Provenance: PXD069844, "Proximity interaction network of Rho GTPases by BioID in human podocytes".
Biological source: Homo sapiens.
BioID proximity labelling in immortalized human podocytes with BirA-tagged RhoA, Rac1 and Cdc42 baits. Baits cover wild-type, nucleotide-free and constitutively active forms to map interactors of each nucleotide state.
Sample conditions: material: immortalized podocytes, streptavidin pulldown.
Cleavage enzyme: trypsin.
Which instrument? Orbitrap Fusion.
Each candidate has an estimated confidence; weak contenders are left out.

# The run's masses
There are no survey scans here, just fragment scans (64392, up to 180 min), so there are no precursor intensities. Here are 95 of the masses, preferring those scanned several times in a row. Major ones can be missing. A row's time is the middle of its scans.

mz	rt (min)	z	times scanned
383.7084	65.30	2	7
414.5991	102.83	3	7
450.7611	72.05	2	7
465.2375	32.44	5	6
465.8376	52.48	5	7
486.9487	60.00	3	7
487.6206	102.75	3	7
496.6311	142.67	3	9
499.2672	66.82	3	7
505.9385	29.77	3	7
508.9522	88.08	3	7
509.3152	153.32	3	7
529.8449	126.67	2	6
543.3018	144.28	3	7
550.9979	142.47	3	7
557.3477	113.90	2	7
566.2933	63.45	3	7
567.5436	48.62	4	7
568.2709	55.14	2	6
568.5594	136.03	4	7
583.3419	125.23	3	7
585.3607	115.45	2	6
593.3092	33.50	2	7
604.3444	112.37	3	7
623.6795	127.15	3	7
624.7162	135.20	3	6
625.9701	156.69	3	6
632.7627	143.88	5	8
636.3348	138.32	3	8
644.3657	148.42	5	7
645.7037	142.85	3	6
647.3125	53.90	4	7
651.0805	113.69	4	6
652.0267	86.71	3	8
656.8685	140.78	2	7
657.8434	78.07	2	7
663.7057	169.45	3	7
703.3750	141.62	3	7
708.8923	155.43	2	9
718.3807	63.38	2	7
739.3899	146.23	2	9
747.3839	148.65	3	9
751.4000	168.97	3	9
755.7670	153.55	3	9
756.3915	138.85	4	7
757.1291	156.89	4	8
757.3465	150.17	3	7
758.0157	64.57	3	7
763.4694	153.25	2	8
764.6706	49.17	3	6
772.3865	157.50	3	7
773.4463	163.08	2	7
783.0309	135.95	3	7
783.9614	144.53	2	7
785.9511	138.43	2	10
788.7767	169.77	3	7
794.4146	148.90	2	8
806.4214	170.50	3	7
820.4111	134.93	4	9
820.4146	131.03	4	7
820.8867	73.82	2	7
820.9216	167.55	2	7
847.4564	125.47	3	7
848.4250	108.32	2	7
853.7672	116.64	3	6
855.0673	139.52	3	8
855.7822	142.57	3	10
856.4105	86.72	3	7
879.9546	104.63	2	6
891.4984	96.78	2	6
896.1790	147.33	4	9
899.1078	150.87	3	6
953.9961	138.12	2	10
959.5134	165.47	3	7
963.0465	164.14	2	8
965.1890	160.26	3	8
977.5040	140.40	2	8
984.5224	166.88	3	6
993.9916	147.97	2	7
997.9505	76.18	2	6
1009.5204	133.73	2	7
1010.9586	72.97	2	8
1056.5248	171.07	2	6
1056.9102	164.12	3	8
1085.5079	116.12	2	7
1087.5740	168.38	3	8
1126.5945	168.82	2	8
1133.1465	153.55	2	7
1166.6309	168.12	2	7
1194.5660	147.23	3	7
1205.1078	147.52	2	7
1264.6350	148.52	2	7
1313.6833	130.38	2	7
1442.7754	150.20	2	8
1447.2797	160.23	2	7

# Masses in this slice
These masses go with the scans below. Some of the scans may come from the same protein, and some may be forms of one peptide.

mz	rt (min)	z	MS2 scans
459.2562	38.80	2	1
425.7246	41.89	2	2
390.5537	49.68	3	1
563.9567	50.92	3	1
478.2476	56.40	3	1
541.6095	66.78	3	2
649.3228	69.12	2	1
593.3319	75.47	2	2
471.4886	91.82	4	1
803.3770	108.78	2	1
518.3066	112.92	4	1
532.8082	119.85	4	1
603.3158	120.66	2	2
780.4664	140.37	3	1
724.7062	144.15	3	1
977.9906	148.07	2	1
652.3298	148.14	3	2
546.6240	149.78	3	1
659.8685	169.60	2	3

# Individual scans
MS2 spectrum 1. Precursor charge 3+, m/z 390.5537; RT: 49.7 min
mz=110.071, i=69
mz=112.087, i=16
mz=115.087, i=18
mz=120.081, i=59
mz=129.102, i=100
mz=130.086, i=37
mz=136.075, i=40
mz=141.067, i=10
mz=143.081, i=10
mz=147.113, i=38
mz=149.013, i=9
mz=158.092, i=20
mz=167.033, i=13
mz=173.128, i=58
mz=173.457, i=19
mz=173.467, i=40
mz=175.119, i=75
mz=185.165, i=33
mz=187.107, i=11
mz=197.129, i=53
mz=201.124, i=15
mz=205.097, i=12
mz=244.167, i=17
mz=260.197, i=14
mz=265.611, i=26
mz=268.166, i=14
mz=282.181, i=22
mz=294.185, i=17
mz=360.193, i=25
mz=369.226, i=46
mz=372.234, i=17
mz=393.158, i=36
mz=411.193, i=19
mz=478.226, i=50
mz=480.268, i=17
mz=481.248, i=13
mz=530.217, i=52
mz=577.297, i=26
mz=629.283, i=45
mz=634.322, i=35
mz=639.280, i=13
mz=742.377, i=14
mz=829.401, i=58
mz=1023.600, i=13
Fragment ions: 175.119: y1 +R; 393.158: y3 +GC[Carboxymethyl]; 530.217: y4 +H; 265.611: y4 2+; 629.283: y5 +V; 742.377: y6 +I; 829.401: y7 +S; 158.092: y1-NH3; 110.071: imm. H; 112.087: imm. R-NH3
Peptide: KLVSIVHGC[Carboxymethyl]R - 0.99

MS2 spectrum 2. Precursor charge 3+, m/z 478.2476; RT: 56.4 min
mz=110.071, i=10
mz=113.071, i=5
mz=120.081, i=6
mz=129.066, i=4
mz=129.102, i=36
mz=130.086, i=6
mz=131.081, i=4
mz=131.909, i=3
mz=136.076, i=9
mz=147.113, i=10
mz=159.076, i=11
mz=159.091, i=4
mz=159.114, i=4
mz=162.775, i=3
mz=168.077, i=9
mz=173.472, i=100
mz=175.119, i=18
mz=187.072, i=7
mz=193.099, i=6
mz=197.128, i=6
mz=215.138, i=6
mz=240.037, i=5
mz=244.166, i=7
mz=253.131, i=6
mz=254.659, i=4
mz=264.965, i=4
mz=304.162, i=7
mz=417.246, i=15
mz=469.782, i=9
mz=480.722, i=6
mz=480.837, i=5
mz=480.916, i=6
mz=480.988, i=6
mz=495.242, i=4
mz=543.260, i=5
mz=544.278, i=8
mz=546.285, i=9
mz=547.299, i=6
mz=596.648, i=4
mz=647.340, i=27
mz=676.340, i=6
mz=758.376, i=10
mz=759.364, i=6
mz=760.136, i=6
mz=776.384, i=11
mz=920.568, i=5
Fragment ions: 175.119: y1 +R; 304.162: y2 +E; 417.246: y3 +L; 546.285: y4 +E; 647.340: y5 +T; 776.384: y6 +E; 159.076: b2 +AS; 544.278: b5 +KQE; 758.376: y6-H2O; 759.364: y6-NH3; 131.081: a2
Peptide: ASKQELETELER - 0.99

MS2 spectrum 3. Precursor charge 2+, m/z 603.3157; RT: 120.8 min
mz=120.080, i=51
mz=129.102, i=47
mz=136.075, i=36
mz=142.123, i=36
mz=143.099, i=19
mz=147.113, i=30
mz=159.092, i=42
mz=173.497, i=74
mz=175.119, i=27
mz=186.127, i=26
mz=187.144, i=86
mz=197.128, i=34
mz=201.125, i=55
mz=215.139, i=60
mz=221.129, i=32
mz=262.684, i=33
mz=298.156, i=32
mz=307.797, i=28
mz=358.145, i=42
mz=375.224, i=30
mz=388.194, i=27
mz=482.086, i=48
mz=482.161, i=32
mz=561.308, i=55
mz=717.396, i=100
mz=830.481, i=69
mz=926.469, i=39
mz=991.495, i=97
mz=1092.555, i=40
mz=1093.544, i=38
Fragment ions: 147.113: y1 +K; 375.224: y3 +LD; 561.308: y4 +W; 717.396: y6 +GV; 830.481: y7 +L; 991.495: y8 +C[Carboxymethyl]; 1092.555: y9 +T; 215.139: b2 +LT; 129.102: y1-H2O; 197.128: b2-H2O; 358.145: b3-H2O; 187.144: a2; 159.092: imm. W
Peptide: LTC[Carboxymethyl]LGVWLDK - 0.99

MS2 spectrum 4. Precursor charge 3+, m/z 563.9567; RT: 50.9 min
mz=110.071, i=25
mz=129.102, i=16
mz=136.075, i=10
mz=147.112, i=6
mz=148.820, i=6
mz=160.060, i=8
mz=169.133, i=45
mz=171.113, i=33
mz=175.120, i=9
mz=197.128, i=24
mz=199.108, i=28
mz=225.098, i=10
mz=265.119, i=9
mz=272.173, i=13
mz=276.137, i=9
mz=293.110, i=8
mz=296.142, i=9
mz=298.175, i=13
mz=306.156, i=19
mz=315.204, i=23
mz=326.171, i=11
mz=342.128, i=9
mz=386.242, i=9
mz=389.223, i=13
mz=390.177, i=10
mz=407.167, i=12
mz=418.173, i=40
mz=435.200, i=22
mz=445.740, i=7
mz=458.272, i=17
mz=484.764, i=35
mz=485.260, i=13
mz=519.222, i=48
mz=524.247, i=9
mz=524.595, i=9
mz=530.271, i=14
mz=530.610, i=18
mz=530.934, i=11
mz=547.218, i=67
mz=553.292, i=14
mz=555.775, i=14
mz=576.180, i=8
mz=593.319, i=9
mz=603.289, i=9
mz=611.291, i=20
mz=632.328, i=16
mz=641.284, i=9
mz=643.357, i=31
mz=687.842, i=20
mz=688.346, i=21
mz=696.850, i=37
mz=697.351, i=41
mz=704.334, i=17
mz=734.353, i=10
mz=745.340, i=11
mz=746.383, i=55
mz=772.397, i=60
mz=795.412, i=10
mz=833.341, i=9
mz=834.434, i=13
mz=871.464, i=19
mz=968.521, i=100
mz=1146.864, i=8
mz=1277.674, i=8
Fragment ions: 175.120: y1 +R; 272.173: y2 +P; 458.272: y4 +SV; 643.357: y6 +NA; 772.397: y7 +E; 871.464: y8 +V; 968.521: y9 +P; 484.764: y9 2+; 553.292: y10 2+ +H; 632.328: y12 2+ +AS; 696.850: y13 2+ +E; 746.383: y14 2+ +V; 199.108: b2 +TP; 298.175: b3 +V; 687.842: y13-H2O 2+; 688.346: y13-NH3 2+; 704.334: b7-H2O; 171.113: a2; 169.133: internal-PV-CO; 197.128: internal-PV; 225.098: internal-SH; 326.171: internal-PVE; 110.071: imm. H; 697.351: y13 2+ isotope
Peptide: TPVEASHPVENASVPR - 0.99

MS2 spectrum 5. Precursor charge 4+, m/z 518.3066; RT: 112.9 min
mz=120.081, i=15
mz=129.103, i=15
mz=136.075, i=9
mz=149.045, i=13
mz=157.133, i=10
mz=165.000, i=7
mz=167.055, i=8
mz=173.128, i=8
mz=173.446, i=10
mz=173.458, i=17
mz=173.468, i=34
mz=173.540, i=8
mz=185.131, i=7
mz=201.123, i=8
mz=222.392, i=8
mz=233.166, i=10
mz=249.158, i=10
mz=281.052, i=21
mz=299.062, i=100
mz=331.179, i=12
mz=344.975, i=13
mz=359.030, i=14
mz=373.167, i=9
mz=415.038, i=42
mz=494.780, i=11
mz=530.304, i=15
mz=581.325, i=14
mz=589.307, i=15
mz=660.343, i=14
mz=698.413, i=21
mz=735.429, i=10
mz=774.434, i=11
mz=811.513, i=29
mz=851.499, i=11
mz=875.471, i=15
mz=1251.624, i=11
Fragment ions: 589.307: y5; 660.343: y6 +A; 875.471: y8 +SK; 494.780: y9 2+ +I; 530.304: y10 2+ +A; 185.131: b3 2+ +IRV; 698.413: b6 +ESL; 811.513: b7 +L
Peptide: IRVESLLVTAISKASAQQR - 0.90

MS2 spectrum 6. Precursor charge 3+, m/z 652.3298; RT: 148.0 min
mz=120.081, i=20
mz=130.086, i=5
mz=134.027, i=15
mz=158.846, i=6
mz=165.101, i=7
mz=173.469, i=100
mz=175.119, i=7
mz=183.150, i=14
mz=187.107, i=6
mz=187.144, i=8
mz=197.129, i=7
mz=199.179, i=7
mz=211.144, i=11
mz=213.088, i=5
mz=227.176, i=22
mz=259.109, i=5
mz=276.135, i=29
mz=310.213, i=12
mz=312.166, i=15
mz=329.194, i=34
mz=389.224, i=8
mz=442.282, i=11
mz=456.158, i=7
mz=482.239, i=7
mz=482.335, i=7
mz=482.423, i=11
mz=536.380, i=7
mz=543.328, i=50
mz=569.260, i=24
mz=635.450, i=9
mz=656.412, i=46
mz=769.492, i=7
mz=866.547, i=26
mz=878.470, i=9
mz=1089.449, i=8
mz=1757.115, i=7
Fragment ions: 175.119: y1 +R; 329.194: y3 +PG; 165.101: y3 2+; 442.282: y4 +I; 543.328: y5 +T; 656.412: y6 +L; 769.492: y7 +L; 866.547: y8 +P; 276.135: b2 +FQ; 389.224: b3 +I; 1089.449: b8; 312.166: y3-NH3; 259.109: b2-NH3; 183.150: internal-PL-CO; 199.179: internal-LL-CO; 211.144: internal-PL; 227.176: internal-LL; 120.081: imm. F
Peptide: FQIYFDNC[Carboxymethyl]PLLTIPGR - 0.99

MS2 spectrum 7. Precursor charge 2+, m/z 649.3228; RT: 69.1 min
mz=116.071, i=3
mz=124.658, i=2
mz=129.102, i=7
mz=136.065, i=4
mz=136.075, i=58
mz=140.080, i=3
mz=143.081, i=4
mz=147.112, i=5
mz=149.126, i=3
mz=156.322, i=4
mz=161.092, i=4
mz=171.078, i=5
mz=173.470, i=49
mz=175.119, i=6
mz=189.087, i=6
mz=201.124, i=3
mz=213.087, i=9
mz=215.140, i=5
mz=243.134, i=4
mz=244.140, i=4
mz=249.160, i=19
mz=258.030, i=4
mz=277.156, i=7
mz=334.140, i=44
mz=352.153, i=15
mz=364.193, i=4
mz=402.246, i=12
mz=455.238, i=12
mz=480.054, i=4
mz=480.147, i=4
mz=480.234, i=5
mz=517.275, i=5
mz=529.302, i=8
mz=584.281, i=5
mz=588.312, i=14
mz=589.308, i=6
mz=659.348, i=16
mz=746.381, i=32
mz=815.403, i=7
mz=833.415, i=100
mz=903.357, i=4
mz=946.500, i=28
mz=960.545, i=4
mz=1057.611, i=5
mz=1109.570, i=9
Fragment ions: 175.119: y1 +R; 402.246: y3 +NI; 517.275: y4 +D; 588.312: y5 +A; 659.348: y6 +A; 746.381: y7 +S; 833.415: y8 +S; 946.500: y9 +I; 1109.570: y10 +Y; 189.087: b2 +ST; 352.153: b3 +Y; 815.403: y8-H2O; 171.078: b2-H2O; 334.140: b3-H2O; 161.092: a2; 143.081: internal-AA; 201.124: internal-IS; 249.160: internal-YI-CO; 277.156: internal-YI; 136.075: imm. Y
Peptide: STYISSAADNIR - 0.99

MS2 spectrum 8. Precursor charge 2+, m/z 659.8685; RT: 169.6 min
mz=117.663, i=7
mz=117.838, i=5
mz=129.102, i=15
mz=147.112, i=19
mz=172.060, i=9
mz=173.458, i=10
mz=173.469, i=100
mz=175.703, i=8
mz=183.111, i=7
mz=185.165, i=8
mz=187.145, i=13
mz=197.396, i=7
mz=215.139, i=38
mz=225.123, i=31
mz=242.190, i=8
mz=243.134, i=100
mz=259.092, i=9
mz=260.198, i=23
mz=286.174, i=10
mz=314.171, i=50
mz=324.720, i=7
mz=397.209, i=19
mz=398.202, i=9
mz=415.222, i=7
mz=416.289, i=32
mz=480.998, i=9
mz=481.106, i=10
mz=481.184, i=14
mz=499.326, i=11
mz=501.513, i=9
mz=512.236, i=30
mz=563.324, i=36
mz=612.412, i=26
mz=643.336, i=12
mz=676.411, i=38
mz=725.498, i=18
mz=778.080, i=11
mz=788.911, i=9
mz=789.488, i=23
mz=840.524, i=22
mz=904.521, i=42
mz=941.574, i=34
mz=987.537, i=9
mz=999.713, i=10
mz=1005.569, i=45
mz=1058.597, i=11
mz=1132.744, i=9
Fragment ions: 147.112: y1 +K; 260.198: y2 +L; 416.289: y4 +GV; 563.324: y5 +M[Oxidation]; 676.411: y6 +L; 789.488: y7 +I; 904.521: y8 +D; 1005.569: y9 +T; 243.134: b2 +[Formyl]-TL; 314.171: b3 +A; 415.222: b4 +T; 643.336: b6 +DI; 129.102: y1-H2O; 499.326: y5-CH4SO; 612.412: y6-CH4SO; 725.498: y7-CH4SO; 840.524: y8-CH4SO; 941.574: y9-CH4SO; 1058.597: y10-H2O; 225.123: b2-H2O; 397.209: b4-H2O; 512.236: b5-H2O; 215.139: a2; 286.174: a3
Peptide: [Formyl]-TLATDILM[Oxidation]GVLK - 0.90

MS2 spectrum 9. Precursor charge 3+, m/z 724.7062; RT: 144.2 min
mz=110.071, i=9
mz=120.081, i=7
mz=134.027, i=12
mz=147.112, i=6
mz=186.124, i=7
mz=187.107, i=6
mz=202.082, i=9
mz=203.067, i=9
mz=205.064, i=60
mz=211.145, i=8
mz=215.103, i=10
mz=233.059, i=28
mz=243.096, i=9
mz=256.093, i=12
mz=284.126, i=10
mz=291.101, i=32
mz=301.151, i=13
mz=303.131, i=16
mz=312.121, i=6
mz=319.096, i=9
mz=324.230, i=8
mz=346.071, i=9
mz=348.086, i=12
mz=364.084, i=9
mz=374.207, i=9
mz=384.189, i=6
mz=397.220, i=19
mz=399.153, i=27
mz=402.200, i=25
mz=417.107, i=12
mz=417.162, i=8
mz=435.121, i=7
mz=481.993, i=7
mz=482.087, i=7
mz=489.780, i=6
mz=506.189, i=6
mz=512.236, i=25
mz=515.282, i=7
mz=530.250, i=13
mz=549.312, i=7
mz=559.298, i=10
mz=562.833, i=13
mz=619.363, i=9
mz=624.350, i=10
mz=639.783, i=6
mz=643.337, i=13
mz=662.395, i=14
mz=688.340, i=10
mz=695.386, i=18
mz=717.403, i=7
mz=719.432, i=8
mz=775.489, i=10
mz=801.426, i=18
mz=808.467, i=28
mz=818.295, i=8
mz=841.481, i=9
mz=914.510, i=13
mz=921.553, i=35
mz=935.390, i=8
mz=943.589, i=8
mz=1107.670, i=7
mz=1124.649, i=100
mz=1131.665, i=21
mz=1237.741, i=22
Fragment ions: 147.112: y1 +K; 559.298: y4 +QFH; 688.340: y5 +E; 801.426: y6 +L; 914.510: y7 +L; 1124.649: y9 +PL; 562.833: y9 2+; 1237.741: y10 +L; 619.363: y10 2+; 233.059: b2 +AC[Carboxymethyl]; 348.086: b3 +D; 435.121: b4 +S; 935.390: b9; 717.403: y12-NH3 2+; 417.107: b4-H2O; 818.295: b8-H2O; 205.064: a2; 301.151: internal-SNV; 303.131: internal-TSN; 324.230: internal-LPL; 402.200: internal-VTSN; 110.071: imm. H; 120.081: imm. F
Peptide: AC[Carboxymethyl]DSVTSNVLPLLLEQFHK - 0.99

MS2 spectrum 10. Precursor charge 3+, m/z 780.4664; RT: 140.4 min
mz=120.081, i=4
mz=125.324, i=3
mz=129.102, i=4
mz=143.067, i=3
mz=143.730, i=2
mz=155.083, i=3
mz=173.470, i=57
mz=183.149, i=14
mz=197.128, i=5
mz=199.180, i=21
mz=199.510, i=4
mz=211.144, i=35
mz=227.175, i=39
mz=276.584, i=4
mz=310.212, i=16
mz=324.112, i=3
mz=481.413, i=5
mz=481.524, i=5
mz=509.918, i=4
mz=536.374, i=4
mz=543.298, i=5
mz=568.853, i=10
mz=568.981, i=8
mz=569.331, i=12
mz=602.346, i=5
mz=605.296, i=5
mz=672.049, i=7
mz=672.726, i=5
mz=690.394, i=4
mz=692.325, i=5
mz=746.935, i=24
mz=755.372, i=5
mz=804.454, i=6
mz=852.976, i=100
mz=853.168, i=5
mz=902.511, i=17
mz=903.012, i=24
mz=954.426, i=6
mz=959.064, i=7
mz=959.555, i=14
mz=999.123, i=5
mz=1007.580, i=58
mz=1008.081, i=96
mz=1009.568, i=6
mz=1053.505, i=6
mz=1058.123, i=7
Fragment ions: 569.331: y5; 568.853: y10 2+; 690.394: y12 2+ +QD; 746.935: y13 2+ +L; 804.454: y14 2+ +D; 852.976: y15 2+ +P; 902.511: y16 2+ +V; 959.064: y17 2+ +L; 1007.580: y18 2+ +P; 227.175: b2 +LL; 536.374: b5 +VPL; 199.180: a2; 183.149: internal-PL-CO; 197.128: internal-VP; 211.144: internal-PL; 310.212: internal-LVP; 903.012: y16 2+ isotope; 1008.081: y18 2+ isotope
Peptide: LLVPLVPDLQDVAQLRSPLPR - 0.99

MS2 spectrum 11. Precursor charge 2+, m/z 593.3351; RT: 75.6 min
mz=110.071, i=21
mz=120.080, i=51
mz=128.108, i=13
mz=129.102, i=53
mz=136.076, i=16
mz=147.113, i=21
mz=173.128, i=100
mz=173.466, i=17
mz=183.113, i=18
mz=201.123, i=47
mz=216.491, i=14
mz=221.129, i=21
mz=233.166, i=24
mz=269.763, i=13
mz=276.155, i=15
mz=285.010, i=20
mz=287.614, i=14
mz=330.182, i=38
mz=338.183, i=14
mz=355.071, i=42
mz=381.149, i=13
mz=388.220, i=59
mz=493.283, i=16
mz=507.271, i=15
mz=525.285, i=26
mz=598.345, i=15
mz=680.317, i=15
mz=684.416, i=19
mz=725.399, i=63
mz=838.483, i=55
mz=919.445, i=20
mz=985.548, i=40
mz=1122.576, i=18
Fragment ions: 147.113: y1 +K; 388.220: y4 +PSG; 525.285: y5 +H; 725.399: y7 +SI; 838.483: y8 +L; 985.548: y9 +F; 493.283: y9 2+; 201.123: b2 +VT; 129.102: y1-H2O; 507.271: y5-H2O; 183.113: b2-H2O; 330.182: b3-H2O; 173.128: a2; 338.183: internal-SIH; 110.071: imm. H; 120.080: imm. F
Peptide: VTFLSIHPSGK - 0.99

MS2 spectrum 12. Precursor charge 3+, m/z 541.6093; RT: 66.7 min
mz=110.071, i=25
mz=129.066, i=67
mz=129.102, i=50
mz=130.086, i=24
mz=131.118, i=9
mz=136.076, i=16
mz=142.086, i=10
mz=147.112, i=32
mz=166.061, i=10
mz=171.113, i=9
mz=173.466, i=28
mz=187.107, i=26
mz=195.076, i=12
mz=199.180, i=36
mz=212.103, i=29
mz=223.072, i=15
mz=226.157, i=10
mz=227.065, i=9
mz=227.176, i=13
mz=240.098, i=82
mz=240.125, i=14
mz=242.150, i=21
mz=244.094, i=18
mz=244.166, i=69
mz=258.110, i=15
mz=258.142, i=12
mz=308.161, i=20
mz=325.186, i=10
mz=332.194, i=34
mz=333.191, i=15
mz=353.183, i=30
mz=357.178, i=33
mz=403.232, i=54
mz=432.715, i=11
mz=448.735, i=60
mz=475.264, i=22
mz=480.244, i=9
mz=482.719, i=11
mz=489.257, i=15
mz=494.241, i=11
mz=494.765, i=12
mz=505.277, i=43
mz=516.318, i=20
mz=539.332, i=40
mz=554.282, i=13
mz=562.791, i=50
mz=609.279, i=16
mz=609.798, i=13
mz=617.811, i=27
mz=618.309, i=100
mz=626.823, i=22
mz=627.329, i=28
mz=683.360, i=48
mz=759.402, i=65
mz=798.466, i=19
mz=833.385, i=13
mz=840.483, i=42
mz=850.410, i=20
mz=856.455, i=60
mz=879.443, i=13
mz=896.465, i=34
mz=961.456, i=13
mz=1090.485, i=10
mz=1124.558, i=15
Fragment ions: 147.112: y1 +K; 332.194: y3 +GQ; 403.232: y4 +A; 516.318: y5 +I; 759.402: y7 +DQ; 896.465: y8 +H; 448.735: y8 2+; 505.277: y9 2+ +L; 562.791: y10 2+ +D; 626.823: y11 2+ +Q; 683.360: y12 2+ +L; 258.110: b2 +EQ; 432.715: b7 2+; 129.102: y1-H2O; 130.086: y1-NH3; 258.142: y2-NH3; 879.443: y8-NH3; 554.282: y10-NH3 2+; 617.811: y11-H2O 2+; 618.309: y11-NH3 2+; 240.098: b2-H2O; 353.183: b3-H2O; 1090.485: b9-NH3; 129.066: internal-AG; 242.150: internal-QL; 244.094: internal-QD; 357.178: internal-LQD; 494.241: internal-QDLH; 110.071: imm. H; 627.329: y11 2+ isotope
Peptide: EQLQDLHDQIAGQK - 0.99

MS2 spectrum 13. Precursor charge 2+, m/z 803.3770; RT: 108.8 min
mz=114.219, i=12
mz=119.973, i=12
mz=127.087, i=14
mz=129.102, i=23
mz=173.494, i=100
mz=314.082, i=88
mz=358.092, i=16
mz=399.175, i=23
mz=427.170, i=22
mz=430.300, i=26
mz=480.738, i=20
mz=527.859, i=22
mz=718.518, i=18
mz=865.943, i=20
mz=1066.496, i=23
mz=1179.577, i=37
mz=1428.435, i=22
Fragment ions: 1066.496: y9; 1179.577: y10 +L; 427.170: b3 +KC[Carboxymethyl]H; 129.102: y1-H2O; 399.175: a3
Peptide: KC[Carboxymethyl]HLC[Carboxymethyl]MESIVQAK - 0.60

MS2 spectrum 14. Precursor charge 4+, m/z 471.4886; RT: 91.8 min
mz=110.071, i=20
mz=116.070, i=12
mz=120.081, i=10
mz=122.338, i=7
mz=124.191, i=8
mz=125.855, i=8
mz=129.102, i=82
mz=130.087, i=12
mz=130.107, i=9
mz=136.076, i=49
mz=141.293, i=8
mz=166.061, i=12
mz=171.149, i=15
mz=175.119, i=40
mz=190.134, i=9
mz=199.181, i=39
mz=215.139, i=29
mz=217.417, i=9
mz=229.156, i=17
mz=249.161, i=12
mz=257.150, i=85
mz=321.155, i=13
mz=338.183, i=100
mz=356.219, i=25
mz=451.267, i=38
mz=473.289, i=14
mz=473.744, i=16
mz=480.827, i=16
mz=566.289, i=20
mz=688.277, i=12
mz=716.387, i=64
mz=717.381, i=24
Fragment ions: 175.119: y1 +R; 338.183: y2 +Y; 451.267: y3 +L; 566.289: y4 +D; 473.744: b7 2+; 321.155: y2-NH3; 110.071: imm. H; 120.081: imm. F; 136.076: imm. Y
Peptide: LKQEFHYIEEDLYR - 0.90

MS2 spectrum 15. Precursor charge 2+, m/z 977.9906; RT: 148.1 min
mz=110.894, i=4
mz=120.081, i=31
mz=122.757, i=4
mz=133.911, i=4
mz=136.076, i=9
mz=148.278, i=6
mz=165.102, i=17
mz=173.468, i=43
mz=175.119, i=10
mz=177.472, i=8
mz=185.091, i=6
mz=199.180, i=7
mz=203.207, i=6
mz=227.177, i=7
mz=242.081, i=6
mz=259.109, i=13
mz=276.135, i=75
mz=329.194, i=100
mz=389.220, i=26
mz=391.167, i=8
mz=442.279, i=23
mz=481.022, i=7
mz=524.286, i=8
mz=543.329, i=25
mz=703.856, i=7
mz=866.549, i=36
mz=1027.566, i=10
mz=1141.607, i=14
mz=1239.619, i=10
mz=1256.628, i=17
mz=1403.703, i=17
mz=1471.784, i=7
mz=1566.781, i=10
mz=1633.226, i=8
The same neutral mass as scan 6, at another charge and at about the same time. Shared peaks include scan 6's b2, b3, y1, y3, y4, y5 and y8.
Fragment ions: 175.119: y1 +R; 329.194: y3 +PG; 442.279: y4 +I; 543.329: y5 +T; 866.549: y8 +PLL; 1027.566: y9 +C[Carboxymethyl]; 1141.607: y10 +N; 1256.628: y11 +D; 1403.703: y12 +F; 1566.781: y13 +Y; 276.135: b2 +FQ; 389.220: b3 +I; 1239.619: y11-NH3; 259.109: b2-NH3; 199.180: internal-LL-CO; 227.177: internal-LL; 120.081: imm. F; 136.076: imm. Y
Peptide: FQIYFDNC[Carboxymethyl]PLLTIPGR - 0.99

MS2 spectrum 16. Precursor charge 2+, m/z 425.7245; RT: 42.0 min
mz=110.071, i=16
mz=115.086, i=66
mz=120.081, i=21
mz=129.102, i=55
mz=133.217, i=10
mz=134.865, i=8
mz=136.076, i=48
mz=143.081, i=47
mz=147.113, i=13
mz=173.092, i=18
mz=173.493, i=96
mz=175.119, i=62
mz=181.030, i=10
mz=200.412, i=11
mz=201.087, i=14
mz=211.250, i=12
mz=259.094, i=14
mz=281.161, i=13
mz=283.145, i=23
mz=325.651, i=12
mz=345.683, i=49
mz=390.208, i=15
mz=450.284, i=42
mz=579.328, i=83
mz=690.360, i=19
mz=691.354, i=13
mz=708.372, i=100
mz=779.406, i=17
Fragment ions: 175.119: y1 +R; 450.284: y3 +KF; 579.328: y4 +E; 708.372: y5 +E; 779.406: y6 +A; 390.208: y6 2+; 143.081: b2 +AA; 281.161: y4-H2O 2+; 690.360: y5-H2O; 345.683: y5-H2O 2+; 115.086: a2; 173.092: internal-AE-CO; 201.087: internal-AE; 259.094: internal-EE; 120.081: imm. F
Peptide: AAEEKFR - 0.99

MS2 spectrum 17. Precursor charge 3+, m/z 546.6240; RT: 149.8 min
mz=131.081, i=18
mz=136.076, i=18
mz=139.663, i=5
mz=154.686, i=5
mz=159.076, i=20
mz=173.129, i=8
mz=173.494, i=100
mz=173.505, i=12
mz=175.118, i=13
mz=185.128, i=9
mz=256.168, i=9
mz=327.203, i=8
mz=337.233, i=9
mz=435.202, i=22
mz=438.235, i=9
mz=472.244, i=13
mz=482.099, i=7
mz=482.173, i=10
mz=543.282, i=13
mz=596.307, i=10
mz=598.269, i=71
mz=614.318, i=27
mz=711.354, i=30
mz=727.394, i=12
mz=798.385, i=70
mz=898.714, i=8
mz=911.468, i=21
Fragment ions: 175.118: y1 +R; 435.202: y3 +ME; 598.269: y4 +Y; 711.354: y5 +I; 798.385: y6 +S; 911.468: y7 +L; 159.076: b2 +SA; 472.244: b5 +ELA; 543.282: b6 +A; 614.318: b7 +A; 727.394: b8 +L; 596.307: b7-H2O; 131.081: a2; 185.128: internal-LA; 256.168: internal-LAA; 327.203: internal-LAAA; 136.076: imm. Y
Peptide: SAELAAALLSIYMER - 0.99

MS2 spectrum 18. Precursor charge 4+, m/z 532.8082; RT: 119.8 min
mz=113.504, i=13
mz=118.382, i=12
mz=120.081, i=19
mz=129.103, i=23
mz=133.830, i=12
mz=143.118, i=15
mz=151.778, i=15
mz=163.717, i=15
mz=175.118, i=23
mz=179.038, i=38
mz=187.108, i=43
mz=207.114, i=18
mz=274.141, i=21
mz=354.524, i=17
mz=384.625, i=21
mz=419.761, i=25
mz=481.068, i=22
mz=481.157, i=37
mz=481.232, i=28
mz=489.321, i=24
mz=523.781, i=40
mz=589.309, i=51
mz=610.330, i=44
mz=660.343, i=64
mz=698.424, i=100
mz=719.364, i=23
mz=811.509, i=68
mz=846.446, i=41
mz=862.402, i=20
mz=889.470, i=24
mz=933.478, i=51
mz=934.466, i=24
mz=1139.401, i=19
Fragment ions: 175.118: y1 +R; 589.309: y5; 660.343: y6 +A; 846.446: y7 +K[Carboxymethyl]; 933.478: y8 +S; 523.781: y9 2+ +I; 698.424: b6; 811.509: b7 +L; 274.141: internal-SK[Carboxymethyl]
Peptide: IRVESLLVTAISK[Carboxymethyl]ASAQQR - 0.40

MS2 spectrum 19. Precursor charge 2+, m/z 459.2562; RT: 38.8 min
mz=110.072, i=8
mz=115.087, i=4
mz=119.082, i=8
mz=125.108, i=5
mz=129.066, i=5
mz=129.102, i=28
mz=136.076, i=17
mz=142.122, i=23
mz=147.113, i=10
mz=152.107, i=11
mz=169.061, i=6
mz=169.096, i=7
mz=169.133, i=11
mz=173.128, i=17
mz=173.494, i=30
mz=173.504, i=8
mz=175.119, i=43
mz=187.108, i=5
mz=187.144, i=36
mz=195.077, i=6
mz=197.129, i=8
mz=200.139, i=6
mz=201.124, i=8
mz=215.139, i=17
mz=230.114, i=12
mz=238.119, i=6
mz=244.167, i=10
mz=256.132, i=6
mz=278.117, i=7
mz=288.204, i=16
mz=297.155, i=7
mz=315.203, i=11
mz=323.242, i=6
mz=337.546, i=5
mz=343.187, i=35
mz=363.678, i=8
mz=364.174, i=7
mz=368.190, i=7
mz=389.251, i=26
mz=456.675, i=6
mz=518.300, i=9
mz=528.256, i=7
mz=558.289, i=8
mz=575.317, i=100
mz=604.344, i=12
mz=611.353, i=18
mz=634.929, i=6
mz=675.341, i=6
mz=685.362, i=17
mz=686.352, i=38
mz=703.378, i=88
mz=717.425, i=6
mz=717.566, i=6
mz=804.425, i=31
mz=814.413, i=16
Fragment ions: 175.119: y1 +R; 288.204: y2 +L; 389.251: y3 +T; 518.300: y4 +E; 575.317: y5 +G; 703.378: y6 +Q; 804.425: y7 +T; 215.139: b2 +LT; 558.289: y5-NH3; 685.362: y6-H2O; 686.352: y6-NH3; 343.187: y6-H2O 2+; 197.129: b2-H2O; 187.144: a2; 315.203: a3; 230.114: internal-TQ
Peptide: LTQGETLR - 0.99

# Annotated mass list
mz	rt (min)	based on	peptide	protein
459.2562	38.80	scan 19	LTQGETLR	DHCR24
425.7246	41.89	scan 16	AAEEKFR	SAMD9
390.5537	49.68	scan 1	KLVSIVHGC[Carboxymethyl]R	ESYT1
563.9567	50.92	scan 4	TPVEASHPVENASVPR	GOLGA5
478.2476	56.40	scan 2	ASKQELETELER	GOLGA5
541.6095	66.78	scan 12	EQLQDLHDQIAGQK	GOLGA5
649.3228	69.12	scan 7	STYISSAADNIR	GOLGA5
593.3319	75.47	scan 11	VTFLSIHPSGK	PAK1IP1
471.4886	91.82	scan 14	LKQEFHYIEEDLYR	GOLGA5
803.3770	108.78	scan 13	KC[Carboxymethyl]HLC[Carboxymethyl]MESIVQAK (uncertain)	ANKRD17, if the peptide is right
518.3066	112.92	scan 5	IRVESLLVTAISKASAQQR	DHX15
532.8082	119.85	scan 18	IRVESLLVTAISK[Carboxymethyl]ASAQQR (only a guess)	DHX15, if the peptide is right
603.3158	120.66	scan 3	LTC[Carboxymethyl]LGVWLDK	PAK1IP1
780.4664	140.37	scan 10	LLVPLVPDLQDVAQLRSPLPR	ESYT1
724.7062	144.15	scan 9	AC[Carboxymethyl]DSVTSNVLPLLLEQFHK	MMS19
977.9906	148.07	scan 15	FQIYFDNC[Carboxymethyl]PLLTIPGR	DHX15
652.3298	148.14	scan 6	FQIYFDNC[Carboxymethyl]PLLTIPGR	DHX15
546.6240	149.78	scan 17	SAELAAALLSIYMER	ESYT1
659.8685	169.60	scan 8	[Formyl]-TLATDILM[Oxidation]GVLK	DHX15

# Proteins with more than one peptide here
- Scans 1, 10 and 17: 3 peptides of Extended synaptotagmin-1 (ESYT1, Q9BSJ8). These scans cover residues 308-328, 792-806 and 987-996 of its 1104 residues.
- Scans 2, 4, 7, 12 and 14: 5 peptides of Golgin subfamily A member 5 (GOLGA5, Q8TBA6). These scans cover residues 60-71, 90-105 and 512-551 of its 731 residues.
- Scans 3 and 11: 2 peptides of p21-activated protein kinase-interacting protein 1 (PAK1IP1, Q9NWT1). These scans cover residues 126-136 and 296-305 of its 392 residues.
- Scans 5, 6, 8 and 15: 3 peptides of ATP-dependent RNA helicase DHX15 (DHX15, O43143). These scans cover residues 266-277, 300-315 and 451-469 of its 795 residues. Scan 18 may belong here too.